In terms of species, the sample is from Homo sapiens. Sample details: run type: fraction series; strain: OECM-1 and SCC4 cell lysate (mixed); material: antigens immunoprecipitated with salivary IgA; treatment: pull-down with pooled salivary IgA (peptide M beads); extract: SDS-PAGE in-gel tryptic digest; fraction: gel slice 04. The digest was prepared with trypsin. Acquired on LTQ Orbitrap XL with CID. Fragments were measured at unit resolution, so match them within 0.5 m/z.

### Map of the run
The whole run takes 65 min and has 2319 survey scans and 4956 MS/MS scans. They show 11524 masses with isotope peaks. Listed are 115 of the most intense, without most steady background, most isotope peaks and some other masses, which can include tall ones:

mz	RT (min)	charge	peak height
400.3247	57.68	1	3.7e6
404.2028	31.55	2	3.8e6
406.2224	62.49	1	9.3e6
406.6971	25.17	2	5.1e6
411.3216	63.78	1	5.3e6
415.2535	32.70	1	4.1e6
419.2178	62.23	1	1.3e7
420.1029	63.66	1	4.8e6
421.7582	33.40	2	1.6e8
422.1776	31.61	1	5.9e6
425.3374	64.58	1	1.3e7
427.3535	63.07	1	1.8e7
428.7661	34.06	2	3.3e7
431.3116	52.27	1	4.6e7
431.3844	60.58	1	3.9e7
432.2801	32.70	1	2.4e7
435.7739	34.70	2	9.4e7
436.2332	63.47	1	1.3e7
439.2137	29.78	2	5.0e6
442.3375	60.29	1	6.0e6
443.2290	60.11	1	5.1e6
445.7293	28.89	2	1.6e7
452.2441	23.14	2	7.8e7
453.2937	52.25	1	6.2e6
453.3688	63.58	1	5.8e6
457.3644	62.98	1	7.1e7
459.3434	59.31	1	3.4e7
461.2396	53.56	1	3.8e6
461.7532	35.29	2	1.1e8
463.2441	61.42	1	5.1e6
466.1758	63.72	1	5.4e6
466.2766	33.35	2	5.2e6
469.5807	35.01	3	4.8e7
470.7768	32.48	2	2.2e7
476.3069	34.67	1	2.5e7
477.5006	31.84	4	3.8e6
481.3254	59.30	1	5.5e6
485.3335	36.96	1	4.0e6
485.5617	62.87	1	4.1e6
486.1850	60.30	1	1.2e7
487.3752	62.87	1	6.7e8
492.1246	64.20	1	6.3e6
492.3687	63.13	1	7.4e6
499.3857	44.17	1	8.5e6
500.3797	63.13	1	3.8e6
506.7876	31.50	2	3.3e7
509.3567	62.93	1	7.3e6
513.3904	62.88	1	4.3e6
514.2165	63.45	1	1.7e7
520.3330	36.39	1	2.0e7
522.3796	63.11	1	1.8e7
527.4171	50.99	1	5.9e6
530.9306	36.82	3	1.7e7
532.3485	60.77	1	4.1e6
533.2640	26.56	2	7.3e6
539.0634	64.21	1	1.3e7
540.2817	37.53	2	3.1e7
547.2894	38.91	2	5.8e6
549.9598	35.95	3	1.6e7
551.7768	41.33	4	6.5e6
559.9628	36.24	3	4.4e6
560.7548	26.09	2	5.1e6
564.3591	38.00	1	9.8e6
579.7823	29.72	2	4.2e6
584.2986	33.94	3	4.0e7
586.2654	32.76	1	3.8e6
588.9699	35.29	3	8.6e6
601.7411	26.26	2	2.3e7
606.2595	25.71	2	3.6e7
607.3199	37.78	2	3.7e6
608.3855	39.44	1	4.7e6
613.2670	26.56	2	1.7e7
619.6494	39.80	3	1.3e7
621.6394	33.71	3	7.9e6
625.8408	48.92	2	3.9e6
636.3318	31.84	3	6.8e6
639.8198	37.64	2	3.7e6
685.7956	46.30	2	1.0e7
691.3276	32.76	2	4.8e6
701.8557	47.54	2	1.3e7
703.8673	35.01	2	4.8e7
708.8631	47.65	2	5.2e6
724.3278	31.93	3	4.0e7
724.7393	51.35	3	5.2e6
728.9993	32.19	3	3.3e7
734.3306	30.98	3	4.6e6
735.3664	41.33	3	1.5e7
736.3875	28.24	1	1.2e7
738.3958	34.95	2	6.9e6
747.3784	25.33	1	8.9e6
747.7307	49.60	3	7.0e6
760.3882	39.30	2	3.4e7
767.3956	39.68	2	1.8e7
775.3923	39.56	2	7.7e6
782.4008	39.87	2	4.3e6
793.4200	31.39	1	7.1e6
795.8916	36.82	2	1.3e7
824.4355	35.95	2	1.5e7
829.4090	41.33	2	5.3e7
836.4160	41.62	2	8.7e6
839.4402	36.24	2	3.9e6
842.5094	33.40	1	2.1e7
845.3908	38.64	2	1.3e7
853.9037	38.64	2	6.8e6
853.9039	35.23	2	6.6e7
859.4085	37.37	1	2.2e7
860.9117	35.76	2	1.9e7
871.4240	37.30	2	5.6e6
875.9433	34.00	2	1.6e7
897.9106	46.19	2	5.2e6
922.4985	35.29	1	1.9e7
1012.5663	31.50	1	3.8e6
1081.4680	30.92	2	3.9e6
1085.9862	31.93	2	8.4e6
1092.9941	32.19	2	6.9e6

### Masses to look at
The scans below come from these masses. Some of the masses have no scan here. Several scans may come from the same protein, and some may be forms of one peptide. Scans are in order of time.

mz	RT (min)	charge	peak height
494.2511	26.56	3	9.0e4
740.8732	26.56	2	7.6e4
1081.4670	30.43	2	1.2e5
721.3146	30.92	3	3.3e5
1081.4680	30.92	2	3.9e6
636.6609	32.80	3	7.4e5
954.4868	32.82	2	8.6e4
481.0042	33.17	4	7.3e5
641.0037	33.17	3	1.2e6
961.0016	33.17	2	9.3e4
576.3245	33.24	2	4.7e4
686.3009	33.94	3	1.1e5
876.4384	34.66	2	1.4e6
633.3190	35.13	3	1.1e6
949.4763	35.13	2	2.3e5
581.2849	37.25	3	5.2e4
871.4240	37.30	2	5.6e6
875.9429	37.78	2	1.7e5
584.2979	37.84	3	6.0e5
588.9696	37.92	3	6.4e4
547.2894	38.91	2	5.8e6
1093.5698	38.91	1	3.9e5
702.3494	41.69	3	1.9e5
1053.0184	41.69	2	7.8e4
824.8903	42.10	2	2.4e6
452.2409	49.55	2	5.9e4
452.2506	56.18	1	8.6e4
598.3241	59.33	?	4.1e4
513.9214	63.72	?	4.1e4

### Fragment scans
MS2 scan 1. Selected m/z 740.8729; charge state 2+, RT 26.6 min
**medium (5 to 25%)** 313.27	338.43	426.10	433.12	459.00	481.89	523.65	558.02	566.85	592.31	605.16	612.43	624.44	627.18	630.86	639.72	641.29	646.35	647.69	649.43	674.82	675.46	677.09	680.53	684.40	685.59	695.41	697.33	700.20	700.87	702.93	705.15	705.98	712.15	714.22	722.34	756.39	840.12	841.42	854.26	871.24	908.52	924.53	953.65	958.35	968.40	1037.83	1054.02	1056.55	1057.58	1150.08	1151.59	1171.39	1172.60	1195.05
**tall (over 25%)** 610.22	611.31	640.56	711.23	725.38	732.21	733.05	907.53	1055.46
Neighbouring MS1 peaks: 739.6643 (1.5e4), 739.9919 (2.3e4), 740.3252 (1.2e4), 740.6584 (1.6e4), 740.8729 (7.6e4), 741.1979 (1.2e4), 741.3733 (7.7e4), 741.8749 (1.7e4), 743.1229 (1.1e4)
Match: IAQLSQDDSGRYK
How sure: 99%
Fragment annotation: {"b3+": 313.27, "b4+": 426.10, "y5-H2O+": 592.31, "y5+": 610.22, "y5+ isotope": 611.31, "b6+": 641.29, "y12++": 684.40, "y6+": 725.38, "p-H2O++": 732.21, "b7+": 756.39, "b8-NH3+": 854.26, "b8+": 871.24, "b9+": 958.35, "y8+": 968.40, "y9+": 1055.46, "y10-NH3+": 1151.59, "b11+": 1171.39}

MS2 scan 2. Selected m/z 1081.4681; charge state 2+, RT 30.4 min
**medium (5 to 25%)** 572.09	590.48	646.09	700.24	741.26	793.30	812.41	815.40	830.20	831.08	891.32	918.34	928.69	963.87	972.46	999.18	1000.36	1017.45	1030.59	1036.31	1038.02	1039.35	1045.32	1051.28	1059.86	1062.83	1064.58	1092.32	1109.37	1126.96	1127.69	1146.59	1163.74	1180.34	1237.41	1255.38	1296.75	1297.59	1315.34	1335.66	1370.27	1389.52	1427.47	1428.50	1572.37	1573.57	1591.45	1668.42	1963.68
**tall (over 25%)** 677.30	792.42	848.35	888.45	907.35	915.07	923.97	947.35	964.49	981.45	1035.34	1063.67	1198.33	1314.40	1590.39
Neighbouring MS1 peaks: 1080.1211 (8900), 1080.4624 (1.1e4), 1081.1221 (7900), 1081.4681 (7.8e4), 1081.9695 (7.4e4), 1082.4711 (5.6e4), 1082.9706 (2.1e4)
Match: LSDAGQYLC[+47.9847]QAGDDSNSNKK
How sure: 90%
Fragment annotation: {"b6+": 572.09, "y6+": 677.30, "y7+": 792.42, "y7+ isotope": 793.30, "b8-H2O+": 830.20, "b8+": 848.35, "y16++": 888.45, "y8+": 907.35, "y17-H2O++": 915.07, "y17++": 923.97, "y9-NH3+": 947.35, "y9+": 964.49, "y18-H2O++": 972.46, "y18++ or b9-H2O+": 981.45, "b9+": 999.18, "y10+": 1035.34, "y10+ isotope": 1036.31, "b10-H2O+": 1109.37, "b11-H2O+": 1180.34, "b11+": 1198.33, "b12-H2O+": 1237.41, "b12+": 1255.38, "y12+": 1314.40, "y12+ isotope": 1315.34, "b13+": 1370.27, "y13+": 1427.47, "y13+ isotope": 1428.50, "b15+": 1572.37, "b15+ isotope": 1573.57, "y14+": 1590.39, "y14+ isotope": 1591.45, "b16-H2O+": 1668.42}

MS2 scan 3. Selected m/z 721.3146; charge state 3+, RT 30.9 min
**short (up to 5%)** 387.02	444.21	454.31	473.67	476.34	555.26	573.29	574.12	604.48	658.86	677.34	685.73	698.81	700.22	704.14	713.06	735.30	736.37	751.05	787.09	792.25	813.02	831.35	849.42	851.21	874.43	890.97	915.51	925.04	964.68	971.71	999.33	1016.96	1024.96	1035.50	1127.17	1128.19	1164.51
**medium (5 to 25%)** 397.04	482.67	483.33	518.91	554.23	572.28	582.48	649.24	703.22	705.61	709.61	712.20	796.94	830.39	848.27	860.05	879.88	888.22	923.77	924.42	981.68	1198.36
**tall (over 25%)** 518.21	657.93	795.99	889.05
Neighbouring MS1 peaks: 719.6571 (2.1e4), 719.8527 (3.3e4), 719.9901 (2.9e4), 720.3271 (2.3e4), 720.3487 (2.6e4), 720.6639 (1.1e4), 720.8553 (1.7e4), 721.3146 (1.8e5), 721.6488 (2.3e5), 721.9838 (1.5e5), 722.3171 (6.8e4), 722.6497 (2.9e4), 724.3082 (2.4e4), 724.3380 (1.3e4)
Same neutral mass as scan 2, in a different charge state and at about the same time. Shared peaks include that scan's b8+, b9+, b11+, y6+, y7+, y10+, y16++ and y17++.
Match: LSDAGQYLC[+47.9847]QAGDDSNSNKK
How sure: 90%
Fragment annotation: {"b4+": 387.02, "b5+": 444.21, "y9++": 482.67, "y10++": 518.21, "b6+ or y5-H2O+": 572.28, "y11++": 582.48, "y12++": 657.93, "y6+": 677.34, "b7+": 735.30, "y7+": 792.25, "y14++": 795.99, "b8+": 848.27, "b8+ isotope": 849.42, "y15++": 860.05, "y16++": 888.22, "y17++": 923.77, "y18++": 981.68, "b9+": 999.33, "y19++": 1024.96, "y10+": 1035.50, "b11+": 1198.36}

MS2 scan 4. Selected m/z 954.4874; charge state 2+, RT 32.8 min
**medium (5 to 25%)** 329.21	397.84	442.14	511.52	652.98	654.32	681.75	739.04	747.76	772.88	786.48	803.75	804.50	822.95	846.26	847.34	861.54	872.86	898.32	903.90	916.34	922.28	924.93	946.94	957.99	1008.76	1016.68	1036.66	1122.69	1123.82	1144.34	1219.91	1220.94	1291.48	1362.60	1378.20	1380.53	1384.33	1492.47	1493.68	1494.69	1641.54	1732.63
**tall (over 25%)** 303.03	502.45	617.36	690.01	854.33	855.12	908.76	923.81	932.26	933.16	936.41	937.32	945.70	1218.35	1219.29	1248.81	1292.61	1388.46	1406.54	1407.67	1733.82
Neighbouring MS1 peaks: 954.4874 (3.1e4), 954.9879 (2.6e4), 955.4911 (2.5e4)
Match: TVTINC[+57.0215]PFKTEN[+0.9840]AQKR
How sure: 98%
Fragment annotation: {"y2+": 303.03, "y4+": 502.45, "y5+": 617.36, "y12++": 747.76, "b7+": 786.48, "y13++ or b14++": 803.75, "y14++": 854.33, "y15++": 903.90, "b8-NH3+": 916.34, "p-H2O++": 945.70, "y9+": 1122.69, "b10-H2O+": 1144.34, "y10+": 1219.29, "b11+": 1291.48, "y11-NH3+": 1362.60, "b12-H2O+": 1388.46, "b12+": 1406.54, "b12+ isotope": 1407.67, "b15+": 1733.82}

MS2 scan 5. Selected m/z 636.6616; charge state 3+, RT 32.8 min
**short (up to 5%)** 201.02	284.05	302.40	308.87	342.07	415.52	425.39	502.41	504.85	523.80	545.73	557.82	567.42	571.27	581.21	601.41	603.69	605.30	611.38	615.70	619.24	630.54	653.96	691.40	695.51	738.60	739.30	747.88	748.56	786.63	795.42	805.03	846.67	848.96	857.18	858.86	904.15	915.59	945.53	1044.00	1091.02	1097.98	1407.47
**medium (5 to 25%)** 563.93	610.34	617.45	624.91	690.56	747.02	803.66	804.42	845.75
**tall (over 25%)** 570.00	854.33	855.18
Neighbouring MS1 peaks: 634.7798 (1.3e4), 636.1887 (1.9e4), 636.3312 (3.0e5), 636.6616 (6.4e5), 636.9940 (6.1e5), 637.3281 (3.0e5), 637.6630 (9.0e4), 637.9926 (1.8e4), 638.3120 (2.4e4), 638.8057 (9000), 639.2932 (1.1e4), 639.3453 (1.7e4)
The same neutral mass as scan 4, in a different charge state and at about the same time. The peaks in common include scan 4's b7+, y4+, y5+, y14++ and y15++.
Match: TVTINC[+57.0215]PFKTEN[+0.9840]AQKR
How sure: 85%
Close rivals: TVTINC[+57.0215]PFKTENAQ[+0.9840]KR (prob. 5%)
Fragment annotation (top candidate): {"b3+": 302.40, "y4+": 502.41, "y14+++": 570.00, "y10-H2O++": 601.41, "y10++": 610.34, "y5+": 617.45, "y11++": 690.56, "y12++": 747.02, "b7+": 786.63, "b14++": 803.66, "y14-H2O++": 845.75, "y14++": 854.33, "y15++": 904.15, "b8-H2O+": 915.59}

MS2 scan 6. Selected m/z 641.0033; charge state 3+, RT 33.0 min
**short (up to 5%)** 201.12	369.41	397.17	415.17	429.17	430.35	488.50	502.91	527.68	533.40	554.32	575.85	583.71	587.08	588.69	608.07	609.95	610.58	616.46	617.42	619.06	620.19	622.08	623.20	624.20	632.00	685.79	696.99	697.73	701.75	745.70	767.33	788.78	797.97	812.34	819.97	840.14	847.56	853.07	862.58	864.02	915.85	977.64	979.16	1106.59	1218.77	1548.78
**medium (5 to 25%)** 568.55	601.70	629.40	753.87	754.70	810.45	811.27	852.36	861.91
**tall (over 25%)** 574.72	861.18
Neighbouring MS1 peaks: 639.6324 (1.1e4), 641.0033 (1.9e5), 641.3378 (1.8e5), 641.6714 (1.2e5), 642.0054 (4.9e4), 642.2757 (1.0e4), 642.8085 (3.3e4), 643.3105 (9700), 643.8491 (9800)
Match: TVTINC[+71.0371]PFKTENAQKR
How sure: 40%
Fragment annotation: {"y14+++": 574.72, "b10++": 588.69, "y10++": 609.95, "y12++": 753.87, "y14++": 861.18}

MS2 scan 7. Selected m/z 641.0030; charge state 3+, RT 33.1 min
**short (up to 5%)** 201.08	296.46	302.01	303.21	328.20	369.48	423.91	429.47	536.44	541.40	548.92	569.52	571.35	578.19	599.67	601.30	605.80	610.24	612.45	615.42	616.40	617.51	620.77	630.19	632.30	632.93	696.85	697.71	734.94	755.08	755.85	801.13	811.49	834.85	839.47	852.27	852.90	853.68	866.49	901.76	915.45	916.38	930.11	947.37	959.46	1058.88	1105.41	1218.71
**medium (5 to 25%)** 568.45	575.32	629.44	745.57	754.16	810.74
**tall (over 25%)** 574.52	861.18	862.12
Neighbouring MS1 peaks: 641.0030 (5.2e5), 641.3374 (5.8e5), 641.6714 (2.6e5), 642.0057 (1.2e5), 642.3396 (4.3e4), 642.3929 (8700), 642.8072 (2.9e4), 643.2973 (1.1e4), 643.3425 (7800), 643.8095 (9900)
Relative to scan 5, the neutral mass is about 13.02 Da heavier. Recurring here: that scan's b3+. Moved by the same mass, divided by the ion's charge: scan 5's y11++ to 696.85, y14++ to 861.18, y14+++ to 574.52.
Match: TVTINC[+71.0371]PFKTENAQKR
How sure: 80%
Fragment annotation: {"b3+": 302.01, "y7++": 423.91, "y14-H2O+++": 568.45, "y14+++": 574.52, "y5+": 616.40, "y11++": 696.85, "y12++": 754.16, "y13++": 810.74, "y14++": 861.18}

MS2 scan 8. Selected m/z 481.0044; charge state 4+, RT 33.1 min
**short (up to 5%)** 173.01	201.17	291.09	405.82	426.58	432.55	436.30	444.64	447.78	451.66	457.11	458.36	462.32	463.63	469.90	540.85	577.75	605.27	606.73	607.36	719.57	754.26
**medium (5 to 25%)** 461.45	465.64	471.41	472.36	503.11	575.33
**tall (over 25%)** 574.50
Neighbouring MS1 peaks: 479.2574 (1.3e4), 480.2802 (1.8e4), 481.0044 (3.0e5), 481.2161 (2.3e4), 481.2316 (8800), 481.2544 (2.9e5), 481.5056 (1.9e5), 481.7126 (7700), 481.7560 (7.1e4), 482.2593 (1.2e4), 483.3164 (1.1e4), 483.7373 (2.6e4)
Match: unidentified

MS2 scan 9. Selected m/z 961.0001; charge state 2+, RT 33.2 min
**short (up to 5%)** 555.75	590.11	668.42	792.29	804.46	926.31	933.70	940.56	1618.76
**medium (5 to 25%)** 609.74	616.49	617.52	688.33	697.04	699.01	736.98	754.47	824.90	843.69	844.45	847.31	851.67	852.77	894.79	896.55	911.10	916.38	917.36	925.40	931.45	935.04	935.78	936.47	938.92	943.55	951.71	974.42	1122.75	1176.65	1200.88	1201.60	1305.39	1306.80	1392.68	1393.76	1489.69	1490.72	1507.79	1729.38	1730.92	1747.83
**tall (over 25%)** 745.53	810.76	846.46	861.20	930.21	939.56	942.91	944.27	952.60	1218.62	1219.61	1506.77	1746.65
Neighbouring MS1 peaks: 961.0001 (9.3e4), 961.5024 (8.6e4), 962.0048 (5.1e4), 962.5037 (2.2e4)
Match: TVTINC[+71.0371]PFKTENAQKR
How sure: 90%
Fragment annotation: {"y10++": 609.74, "y5+": 616.49, "y5+ isotope": 617.52, "y11++": 697.04, "y6+": 745.53, "y13++": 810.76, "y7+": 846.46, "y7+ isotope": 847.31, "y14++": 861.20, "y8+": 974.42, "b10+": 1176.65, "y10-NH3+": 1201.60, "y10+": 1218.62, "y10+ isotope": 1219.61, "y11+": 1392.68, "y11+ isotope": 1393.76, "y12-NH3+": 1489.69, "y12+": 1506.77, "y12+ isotope": 1507.79, "b14+": 1618.76, "b15+": 1746.65, "b15+ isotope": 1747.83}

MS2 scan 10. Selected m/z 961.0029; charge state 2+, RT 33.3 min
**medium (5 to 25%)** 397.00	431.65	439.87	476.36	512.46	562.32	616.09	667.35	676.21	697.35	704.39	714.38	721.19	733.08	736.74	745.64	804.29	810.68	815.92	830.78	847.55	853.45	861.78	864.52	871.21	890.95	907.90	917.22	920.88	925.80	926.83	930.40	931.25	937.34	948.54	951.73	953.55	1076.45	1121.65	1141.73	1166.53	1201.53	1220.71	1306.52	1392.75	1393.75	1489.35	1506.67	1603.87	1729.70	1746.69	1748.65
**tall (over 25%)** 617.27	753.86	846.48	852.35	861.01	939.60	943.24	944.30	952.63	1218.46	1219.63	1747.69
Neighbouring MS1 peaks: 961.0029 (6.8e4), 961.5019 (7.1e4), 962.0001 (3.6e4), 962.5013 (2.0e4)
Same precursor as scan 9 and at about the same time. Shared peaks include that scan's b15+, y5+, y7+, y10+, y11+, y12+, y13++ and y14++.
Match: TVTINC[+71.0371]PFKTENAQKR
How sure: 90%
Fragment annotation: {"y5+": 616.09, "y12++": 753.86, "y13++": 810.68, "y7+": 846.48, "y7+ isotope": 847.55, "y14++": 861.01, "b8-NH3+": 930.40, "b8-NH3+ isotope": 931.25, "y9+": 1121.65, "y10-NH3+": 1201.53, "y10+": 1218.46, "y10+ isotope": 1219.63, "y11+": 1392.75, "y11+ isotope": 1393.75, "y12+": 1506.67, "b15-NH3+": 1729.70, "b15+": 1746.69, "b15+ isotope": 1747.69}

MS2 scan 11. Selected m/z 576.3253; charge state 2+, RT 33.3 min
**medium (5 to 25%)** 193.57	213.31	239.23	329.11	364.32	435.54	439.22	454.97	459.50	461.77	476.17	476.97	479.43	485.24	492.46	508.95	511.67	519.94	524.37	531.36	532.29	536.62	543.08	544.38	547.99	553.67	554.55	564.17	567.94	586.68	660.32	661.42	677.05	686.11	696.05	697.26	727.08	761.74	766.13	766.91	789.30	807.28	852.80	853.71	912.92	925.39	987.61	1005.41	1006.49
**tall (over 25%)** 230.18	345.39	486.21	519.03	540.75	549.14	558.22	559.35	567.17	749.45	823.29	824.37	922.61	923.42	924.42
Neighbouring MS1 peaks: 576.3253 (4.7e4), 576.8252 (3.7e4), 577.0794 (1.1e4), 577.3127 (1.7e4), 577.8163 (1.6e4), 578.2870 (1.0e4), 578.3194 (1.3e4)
Match: TKVYTVDLGR
How sure: 98%
Fragment annotation: {"b2+": 230.18, "b3+": 329.11, "y3+": 345.39, "y8++": 461.77, "b4+": 492.46, "y5+": 559.35, "p-H2O++": 567.17, "y6+": 660.32, "b7+": 807.28, "y7+": 823.29, "y7+ isotope": 824.37, "y8+": 922.61, "y8+ isotope": 923.42}

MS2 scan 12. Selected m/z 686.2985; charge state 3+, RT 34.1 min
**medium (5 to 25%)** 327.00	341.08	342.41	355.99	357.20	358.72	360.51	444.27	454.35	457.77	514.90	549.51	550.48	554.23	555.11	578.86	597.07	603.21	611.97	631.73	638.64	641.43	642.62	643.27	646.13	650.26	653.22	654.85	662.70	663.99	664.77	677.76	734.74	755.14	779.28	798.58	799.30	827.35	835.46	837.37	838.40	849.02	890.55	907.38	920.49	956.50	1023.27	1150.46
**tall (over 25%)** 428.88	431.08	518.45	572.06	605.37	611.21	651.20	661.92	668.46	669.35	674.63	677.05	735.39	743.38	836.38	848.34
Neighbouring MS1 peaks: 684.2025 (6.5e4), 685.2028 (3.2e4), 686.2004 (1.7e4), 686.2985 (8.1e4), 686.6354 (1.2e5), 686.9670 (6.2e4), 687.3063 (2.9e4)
Against scan 2, this peptide measures about 105.05 Da lighter. Recurring here: that scan's b6+ and b8+. Shifted by that mass: scan 2's b12+ to 1150.46 (b10+ here).
Match: LSDAGQYLC[+71.0371]QAGDDSNSNK
How sure: 90%
Fragment annotation: {"b5+": 444.27, "y9++": 454.35, "y10++": 518.45, "b6-H2O+": 554.23, "b6+": 572.06, "y11++": 605.37, "b11++": 611.21, "y12++": 661.92, "b7+": 735.39, "y13++": 743.38, "b14++": 755.14, "y7+": 779.28, "b15++ or y14-H2O++": 798.58, "y8+": 836.38, "y8+ isotope": 837.37, "b8+": 848.34, "y9+": 907.38, "b10+": 1150.46}

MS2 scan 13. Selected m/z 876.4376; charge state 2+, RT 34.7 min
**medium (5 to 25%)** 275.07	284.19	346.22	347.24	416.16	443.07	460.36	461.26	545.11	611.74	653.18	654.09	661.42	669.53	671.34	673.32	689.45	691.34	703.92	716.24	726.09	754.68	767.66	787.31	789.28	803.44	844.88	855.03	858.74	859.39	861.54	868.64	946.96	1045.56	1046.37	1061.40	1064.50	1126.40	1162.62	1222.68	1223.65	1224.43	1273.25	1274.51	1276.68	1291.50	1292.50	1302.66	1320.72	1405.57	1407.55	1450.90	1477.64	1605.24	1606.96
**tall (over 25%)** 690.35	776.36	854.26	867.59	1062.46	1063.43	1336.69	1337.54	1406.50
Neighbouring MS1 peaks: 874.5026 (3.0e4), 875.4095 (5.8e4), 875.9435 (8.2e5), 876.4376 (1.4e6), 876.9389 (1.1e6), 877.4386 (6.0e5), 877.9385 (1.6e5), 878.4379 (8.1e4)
Compared with scan 4, this peptide measures about 156.10 Da lighter. Shared peaks include scan 4's b11+ and b12+. Moved by the same mass, divided by the ion's charge: that scan's y4+ to 346.22 (y3+ here), y10+ to 1063.43 (y9+ here), y12++ to 669.53 (y11++ here), y14++ to 776.36 (y13++ here).
Match: TVTINC[+57.0215]PFKTEN[+0.9840]AQK
How sure: 98%
Fragment annotation: {"y2+": 275.07, "b3-H2O+": 284.19, "y3+": 346.22, "y4-H2O+": 443.07, "a6+": 661.42, "y11++": 669.53, "b6-H2O+": 671.34, "y6-H2O+": 673.32, "b6+": 689.45, "b12++": 703.92, "y12++": 726.09, "y13++": 776.36, "b14++": 803.44, "p-H2O++": 867.59, "y9-H2O+": 1045.56, "y9-NH3+": 1046.37, "b9+": 1061.40, "y9+": 1063.43, "y9+ isotope": 1064.50, "b10+": 1162.62, "y10+": 1223.65, "b11-NH3+": 1274.51, "b11+": 1291.50, "b11+ isotope": 1292.50, "y11+": 1337.54, "b12+": 1406.50, "b12+ isotope": 1407.55, "b13+": 1477.64}

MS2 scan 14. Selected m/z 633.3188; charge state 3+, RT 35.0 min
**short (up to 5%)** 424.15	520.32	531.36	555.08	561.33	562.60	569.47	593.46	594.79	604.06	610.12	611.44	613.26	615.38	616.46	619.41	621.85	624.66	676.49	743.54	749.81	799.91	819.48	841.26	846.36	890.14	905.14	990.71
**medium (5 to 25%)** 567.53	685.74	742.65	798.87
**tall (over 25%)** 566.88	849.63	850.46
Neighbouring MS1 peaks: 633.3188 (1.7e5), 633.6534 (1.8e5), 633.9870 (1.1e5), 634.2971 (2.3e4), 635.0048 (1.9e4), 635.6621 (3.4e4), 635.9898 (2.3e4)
Compared with scan 5, this peptide measures about 10.03 Da lighter. Shared peaks include scan 5's y10++. Shifted by that mass, divided by the ion's charge: scan 5's y14++ to 849.63, y14+++ to 566.88.
Match: TVTINC[+47.9847]PFKTENAQKR
How sure: 85%
Fragment annotation: {"y9++": 561.33, "y14+++": 566.88, "y10++": 610.12, "y5+": 616.46, "y12++": 742.65, "y14++": 849.63}

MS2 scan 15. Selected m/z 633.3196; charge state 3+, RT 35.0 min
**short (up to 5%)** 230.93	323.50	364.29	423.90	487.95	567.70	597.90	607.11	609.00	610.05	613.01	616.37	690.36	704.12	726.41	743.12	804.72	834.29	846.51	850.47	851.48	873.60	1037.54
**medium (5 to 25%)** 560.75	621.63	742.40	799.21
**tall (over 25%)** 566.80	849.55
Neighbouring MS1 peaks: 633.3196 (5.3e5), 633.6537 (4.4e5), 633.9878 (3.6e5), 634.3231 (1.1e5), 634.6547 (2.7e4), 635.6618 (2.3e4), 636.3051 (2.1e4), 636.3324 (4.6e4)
Match: TVTINC[+47.9847]PFKTENAQKR
How sure: 40%
Fragment annotation: {"y7++": 423.90, "y14+++": 566.80, "y12++": 742.40, "y13++": 799.21, "y14++": 849.55}

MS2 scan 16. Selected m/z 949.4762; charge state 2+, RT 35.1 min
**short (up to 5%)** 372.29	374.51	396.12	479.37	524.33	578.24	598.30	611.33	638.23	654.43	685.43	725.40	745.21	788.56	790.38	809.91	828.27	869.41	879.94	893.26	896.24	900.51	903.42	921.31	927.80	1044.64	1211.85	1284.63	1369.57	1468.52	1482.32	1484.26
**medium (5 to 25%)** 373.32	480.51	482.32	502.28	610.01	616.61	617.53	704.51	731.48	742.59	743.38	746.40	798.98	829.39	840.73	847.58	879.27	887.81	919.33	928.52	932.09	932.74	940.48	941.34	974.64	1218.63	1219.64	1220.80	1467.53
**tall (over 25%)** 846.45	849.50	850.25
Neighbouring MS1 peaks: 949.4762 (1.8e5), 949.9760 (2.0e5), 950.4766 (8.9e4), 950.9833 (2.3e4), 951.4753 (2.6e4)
Compared with scan 5, this peptide measures about 10.03 Da lighter. Recurring here: scan 5's y4+ and y10++. Shifted by that mass, divided by the ion's charge: scan 5's y11++ to 685.43, y14++ to 849.50.
Match: TVTINC[+47.9847]PFKTENAQKR
How sure: 90%
Fragment annotation: {"y4+": 502.28, "y5-H2O+": 598.30, "y10++": 610.01, "y11++": 685.43, "y13++": 798.98, "y7-NH3+": 829.39, "y7+": 846.45, "y7+ isotope": 847.58, "y14++": 849.50, "p-H2O++": 940.48, "y8+": 974.64, "y10+": 1218.63, "y10+ isotope": 1219.64, "y11+": 1369.57}

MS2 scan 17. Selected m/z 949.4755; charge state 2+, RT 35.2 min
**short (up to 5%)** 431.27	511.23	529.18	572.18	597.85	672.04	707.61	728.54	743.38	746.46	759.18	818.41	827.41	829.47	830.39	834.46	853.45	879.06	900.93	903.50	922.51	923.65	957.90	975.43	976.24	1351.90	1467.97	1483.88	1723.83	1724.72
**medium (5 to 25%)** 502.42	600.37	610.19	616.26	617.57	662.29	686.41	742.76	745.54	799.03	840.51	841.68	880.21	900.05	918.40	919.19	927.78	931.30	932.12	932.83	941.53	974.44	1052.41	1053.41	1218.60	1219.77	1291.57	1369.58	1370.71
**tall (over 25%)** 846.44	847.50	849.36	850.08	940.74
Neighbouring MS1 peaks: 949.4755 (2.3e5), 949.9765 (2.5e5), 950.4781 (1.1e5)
The same precursor as scan 16 and at about the same time. Recurring here: that scan's y4+, y7+, y8+, y10+, y10++, y11+, y13++ and y14++.
Match: TVTINC[+47.9847]PFKTENAQKR
How sure: 90%
Fragment annotation: {"y3+": 431.27, "y4+": 502.42, "b5-H2O+": 511.23, "b5+": 529.18, "y10++": 610.19, "y5+": 616.26, "b6-H2O+": 662.29, "y12++": 742.76, "y6+": 745.54, "y6+ isotope": 746.46, "b7-H2O+": 759.18, "y13++": 799.03, "y14-H2O++": 840.51, "y7+": 846.44, "y7+ isotope": 847.50, "y14++": 849.36, "p-H2O++": 940.74, "y8+": 974.44, "y8+ isotope": 975.43, "b9+": 1052.41, "b9+ isotope": 1053.41, "y10+": 1218.60, "y10+ isotope": 1219.77, "y11+": 1369.58, "y11+ isotope": 1370.71, "b15+": 1723.83, "b15+ isotope": 1724.72}

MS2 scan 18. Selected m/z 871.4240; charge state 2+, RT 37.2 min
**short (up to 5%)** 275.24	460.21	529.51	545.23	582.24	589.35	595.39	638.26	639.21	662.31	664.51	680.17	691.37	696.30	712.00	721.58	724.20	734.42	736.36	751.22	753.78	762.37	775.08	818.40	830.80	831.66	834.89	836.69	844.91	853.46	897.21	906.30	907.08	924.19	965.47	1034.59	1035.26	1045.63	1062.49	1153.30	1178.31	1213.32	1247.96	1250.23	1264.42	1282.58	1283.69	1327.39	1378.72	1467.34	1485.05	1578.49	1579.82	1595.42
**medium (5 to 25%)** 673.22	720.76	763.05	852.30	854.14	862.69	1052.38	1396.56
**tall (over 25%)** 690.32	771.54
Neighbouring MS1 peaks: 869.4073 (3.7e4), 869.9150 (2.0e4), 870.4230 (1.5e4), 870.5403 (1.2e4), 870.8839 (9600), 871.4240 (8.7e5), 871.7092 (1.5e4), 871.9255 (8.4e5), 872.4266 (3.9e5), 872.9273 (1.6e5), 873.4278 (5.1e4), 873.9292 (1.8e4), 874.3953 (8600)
Relative to scan 17, this peptide measures about 156.10 Da lighter. Shared peaks include that scan's b9+. Shifted by that mass: that scan's y5+ to 460.21 (y4+ here), y6+ to 589.35 (y5+ here), y7+ to 690.32 (y6+ here), y8+ to 818.40 (y7+ here), y10+ to 1062.49 (y9+ here).
Match: TVTINC[+47.9847]PFKTENAQK
How sure: 90%
Fragment annotation: {"y4+": 460.21, "y5+": 589.35, "b6-H2O+": 662.31, "y6-NH3+": 673.22, "b6+": 680.17, "y6+": 690.32, "y6+ isotope": 691.37, "y12++": 720.76, "b13++": 734.42, "y13++": 771.54, "y7+": 818.40, "p-H2O++": 862.69, "b8-H2O+": 906.30, "b8+": 924.19, "b9-H2O+": 1034.59, "b9-NH3+": 1035.26, "b9+": 1052.38, "y9+": 1062.49, "y10+": 1213.32, "b11-H2O+": 1264.42, "y11+": 1327.39, "b12-H2O+": 1378.72, "b12+": 1396.56}

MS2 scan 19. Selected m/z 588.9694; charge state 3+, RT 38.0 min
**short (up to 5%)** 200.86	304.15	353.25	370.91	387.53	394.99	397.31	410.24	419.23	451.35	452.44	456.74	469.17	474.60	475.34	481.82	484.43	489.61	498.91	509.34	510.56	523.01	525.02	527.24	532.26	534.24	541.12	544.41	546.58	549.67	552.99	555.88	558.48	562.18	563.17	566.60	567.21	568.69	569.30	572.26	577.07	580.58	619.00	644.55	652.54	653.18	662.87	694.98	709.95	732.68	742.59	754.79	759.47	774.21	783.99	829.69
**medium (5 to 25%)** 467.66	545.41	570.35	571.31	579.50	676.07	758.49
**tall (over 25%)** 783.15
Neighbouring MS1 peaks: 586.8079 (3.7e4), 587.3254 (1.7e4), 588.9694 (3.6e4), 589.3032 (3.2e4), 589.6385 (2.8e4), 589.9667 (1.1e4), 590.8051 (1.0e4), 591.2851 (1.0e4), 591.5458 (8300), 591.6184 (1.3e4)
Match: TVTINC[+71.0371]PFKTENAQK
How sure: 40%
Fragment annotation: {"y5-H2O+": 571.31, "y10++": 619.00, "y11++": 676.07, "y13++": 783.15}

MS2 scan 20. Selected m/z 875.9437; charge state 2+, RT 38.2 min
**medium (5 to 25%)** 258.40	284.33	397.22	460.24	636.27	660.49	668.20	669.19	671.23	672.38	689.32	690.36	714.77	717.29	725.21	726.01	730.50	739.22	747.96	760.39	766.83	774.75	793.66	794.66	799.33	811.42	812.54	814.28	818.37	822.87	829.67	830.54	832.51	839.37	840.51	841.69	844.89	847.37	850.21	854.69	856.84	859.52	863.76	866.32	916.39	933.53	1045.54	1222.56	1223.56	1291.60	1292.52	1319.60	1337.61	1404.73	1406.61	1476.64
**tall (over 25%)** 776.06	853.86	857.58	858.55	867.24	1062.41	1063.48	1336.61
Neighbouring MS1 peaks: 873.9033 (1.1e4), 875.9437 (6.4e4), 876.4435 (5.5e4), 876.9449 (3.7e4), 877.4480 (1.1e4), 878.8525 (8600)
Relative to scan 13, the neutral mass is about 0.99 Da lighter. The peaks in common include scan 13's b6+, b11+ and y13++.
Match: TVTINC[+57.0215]PFKTENAQK
How sure: 99%
Fragment annotation: {"b4-H2O+": 397.22, "y4+": 460.24, "b6-H2O+": 671.23, "b6-NH3+ or y6-H2O+": 672.38, "b6+": 689.32, "y6+": 690.36, "y13-H2O++": 766.83, "y13++": 776.06, "y7+": 818.37, "p-H2O++": 867.24, "b8-NH3+": 916.39, "b8+": 933.53, "y9-NH3+": 1045.54, "y9+": 1062.41, "y9+ isotope": 1063.48, "y10+": 1222.56, "y10+ isotope": 1223.56, "b11+": 1291.60, "b11+ isotope": 1292.52, "y11-NH3+": 1319.60, "y11+": 1336.61, "y11+ isotope": 1337.61, "b13+": 1476.64}

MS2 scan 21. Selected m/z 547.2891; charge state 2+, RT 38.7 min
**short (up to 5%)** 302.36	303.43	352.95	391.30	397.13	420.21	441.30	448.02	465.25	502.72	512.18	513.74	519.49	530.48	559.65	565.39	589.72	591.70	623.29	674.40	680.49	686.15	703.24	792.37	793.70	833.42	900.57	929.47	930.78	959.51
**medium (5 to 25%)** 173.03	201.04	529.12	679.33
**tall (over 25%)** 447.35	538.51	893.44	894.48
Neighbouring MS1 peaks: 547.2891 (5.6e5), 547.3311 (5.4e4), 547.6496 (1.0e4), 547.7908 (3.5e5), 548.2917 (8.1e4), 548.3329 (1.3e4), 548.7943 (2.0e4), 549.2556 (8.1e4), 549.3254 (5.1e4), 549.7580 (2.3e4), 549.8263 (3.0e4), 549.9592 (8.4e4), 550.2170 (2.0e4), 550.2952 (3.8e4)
Against scan 9, the neutral mass is about 827.42 Da lighter. Shifted by that mass, divided by the ion's charge: that scan's y10+ to 391.30 (y3+ here), y11+ to 565.39 (y4+ here), y12+ to 679.33 (y5+ here), y14++ to 447.35 (y7++ here).
Match: TVTINC[+71.0371]PFK
How sure: 90%
Fragment annotation: {"a2+": 173.03, "b2+": 201.04, "y3+": 391.30, "y7++": 447.35, "b5-NH3+": 512.18, "b5+": 529.12, "p-H2O++": 538.51, "y4+": 565.39, "y5+": 679.33, "y5+ isotope": 680.49, "b6-NH3+": 686.15, "b6+": 703.24, "y6+": 792.37, "y7+": 893.44, "y7+ isotope": 894.48, "b8-H2O+": 929.47}

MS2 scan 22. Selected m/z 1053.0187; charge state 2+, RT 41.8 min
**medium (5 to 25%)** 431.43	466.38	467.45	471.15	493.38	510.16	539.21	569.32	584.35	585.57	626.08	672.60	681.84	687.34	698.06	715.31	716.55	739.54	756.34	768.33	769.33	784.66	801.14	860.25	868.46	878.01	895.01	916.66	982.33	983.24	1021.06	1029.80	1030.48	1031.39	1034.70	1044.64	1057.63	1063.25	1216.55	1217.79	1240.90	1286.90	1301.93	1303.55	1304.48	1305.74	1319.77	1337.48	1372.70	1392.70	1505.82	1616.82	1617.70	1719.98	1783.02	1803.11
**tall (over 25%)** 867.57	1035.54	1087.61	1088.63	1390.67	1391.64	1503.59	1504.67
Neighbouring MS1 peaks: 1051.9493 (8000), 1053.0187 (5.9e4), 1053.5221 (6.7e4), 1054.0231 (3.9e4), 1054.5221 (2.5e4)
Match: GGC[+57.0215]ITLISSEGYVSSKYAGR
How sure: 99%
Fragment annotation: {"y4+": 466.38, "b5-H2O+": 471.15, "b6-H2O+": 584.35, "a7+": 687.34, "b7+": 715.31, "y7+": 768.33, "y7+ isotope": 769.33, "y8+": 867.57, "y8+ isotope": 868.46, "y9+": 1030.48, "b11-H2O+": 1057.63, "y10+": 1087.61, "y10+ isotope": 1088.63, "y11+": 1216.55, "y12+": 1303.55, "y12+ isotope": 1304.48, "b13-H2O+": 1319.77, "b13+": 1337.48, "y13-H2O+": 1372.70, "y13+": 1390.67, "y13+ isotope": 1391.64, "y14+": 1503.59, "y14+ isotope": 1504.67, "y15+": 1616.82, "y15+ isotope": 1617.70}

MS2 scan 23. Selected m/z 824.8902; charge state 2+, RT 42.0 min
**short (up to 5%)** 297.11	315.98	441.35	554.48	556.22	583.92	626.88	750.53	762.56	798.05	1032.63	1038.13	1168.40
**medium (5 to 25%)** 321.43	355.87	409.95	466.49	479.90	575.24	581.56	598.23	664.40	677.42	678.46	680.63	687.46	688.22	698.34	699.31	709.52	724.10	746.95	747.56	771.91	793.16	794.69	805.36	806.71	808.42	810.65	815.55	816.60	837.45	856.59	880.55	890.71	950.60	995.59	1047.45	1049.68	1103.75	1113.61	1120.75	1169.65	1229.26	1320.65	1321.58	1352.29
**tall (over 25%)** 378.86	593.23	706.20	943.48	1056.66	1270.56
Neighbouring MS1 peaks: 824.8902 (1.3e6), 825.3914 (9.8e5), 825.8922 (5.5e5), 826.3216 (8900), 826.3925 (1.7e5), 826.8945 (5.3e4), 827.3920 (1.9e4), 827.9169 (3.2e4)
Match: GGC[+47.9847]ITLISSEGYVSSK
How sure: 85%
Fragment annotation: {"b4+": 378.86, "b5+": 479.90, "b6-H2O+": 575.24, "b6+": 593.23, "b7-H2O+": 688.22, "b7+": 706.20, "b8+": 793.16, "p-H2O++": 815.55, "y8+": 856.59, "y9+": 943.48, "y10+": 1056.66, "y11+": 1169.65, "b12+": 1229.26, "y12+": 1270.56}

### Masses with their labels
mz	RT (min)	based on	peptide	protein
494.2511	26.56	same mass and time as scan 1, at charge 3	IAQLSQDDSGRYK	PIGR
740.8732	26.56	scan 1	IAQLSQDDSGRYK	PIGR
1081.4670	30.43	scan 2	LSDAGQYLC[+47.9847]QAGDDSNSNKK	PIGR
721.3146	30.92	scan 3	LSDAGQYLC[+47.9847]QAGDDSNSNKK	PIGR
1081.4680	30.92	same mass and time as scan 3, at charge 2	LSDAGQYLC[+47.9847]QAGDDSNSNKK	PIGR
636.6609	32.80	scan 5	TVTINC[+57.0215]PFKTEN[+0.9840]AQKR (site uncertain)	PIGR
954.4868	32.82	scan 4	TVTINC[+57.0215]PFKTEN[+0.9840]AQKR	PIGR
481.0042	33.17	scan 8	unknown	-
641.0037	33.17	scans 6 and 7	TVTINC[+71.0371]PFKTENAQKR (uncertain)	PIGR, if the peptide is right
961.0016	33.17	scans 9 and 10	TVTINC[+71.0371]PFKTENAQKR	PIGR
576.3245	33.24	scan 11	TKVYTVDLGR	PIGR
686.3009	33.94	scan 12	LSDAGQYLC[+71.0371]QAGDDSNSNK	PIGR
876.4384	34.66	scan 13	TVTINC[+57.0215]PFKTEN[+0.9840]AQK	PIGR
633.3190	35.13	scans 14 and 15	TVTINC[+47.9847]PFKTENAQKR	PIGR
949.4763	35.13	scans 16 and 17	TVTINC[+47.9847]PFKTENAQKR	PIGR
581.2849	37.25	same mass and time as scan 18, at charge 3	TVTINC[+47.9847]PFKTENAQK	PIGR
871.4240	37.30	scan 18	TVTINC[+47.9847]PFKTENAQK	PIGR
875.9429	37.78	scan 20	TVTINC[+57.0215]PFKTENAQK	PIGR
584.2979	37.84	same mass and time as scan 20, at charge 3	TVTINC[+57.0215]PFKTENAQK	PIGR
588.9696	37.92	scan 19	TVTINC[+71.0371]PFKTENAQK (only a guess)	PIGR, if the peptide is right
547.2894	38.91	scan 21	TVTINC[+71.0371]PFK	PIGR
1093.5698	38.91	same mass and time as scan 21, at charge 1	TVTINC[+71.0371]PFK	PIGR
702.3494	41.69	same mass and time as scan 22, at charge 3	GGC[+57.0215]ITLISSEGYVSSKYAGR	PIGR
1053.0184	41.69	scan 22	GGC[+57.0215]ITLISSEGYVSSKYAGR	PIGR
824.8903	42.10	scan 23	GGC[+47.9847]ITLISSEGYVSSK	PIGR
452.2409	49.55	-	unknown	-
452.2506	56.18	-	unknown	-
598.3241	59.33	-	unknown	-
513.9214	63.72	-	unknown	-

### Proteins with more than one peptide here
- Scans 1, 2, 3, 4, 5, 9, 10, 11, 12, 13, 14, 16, 17, 18, 20, 21, 22 and 23: 9 peptides of Polymeric immunoglobulin receptor (PIGR, P01833). These scans cover residues 62-81, 97-109, 137-162 and 212-231 of its 764 residues. Scans 6, 7, 15 and 19 may belong here too.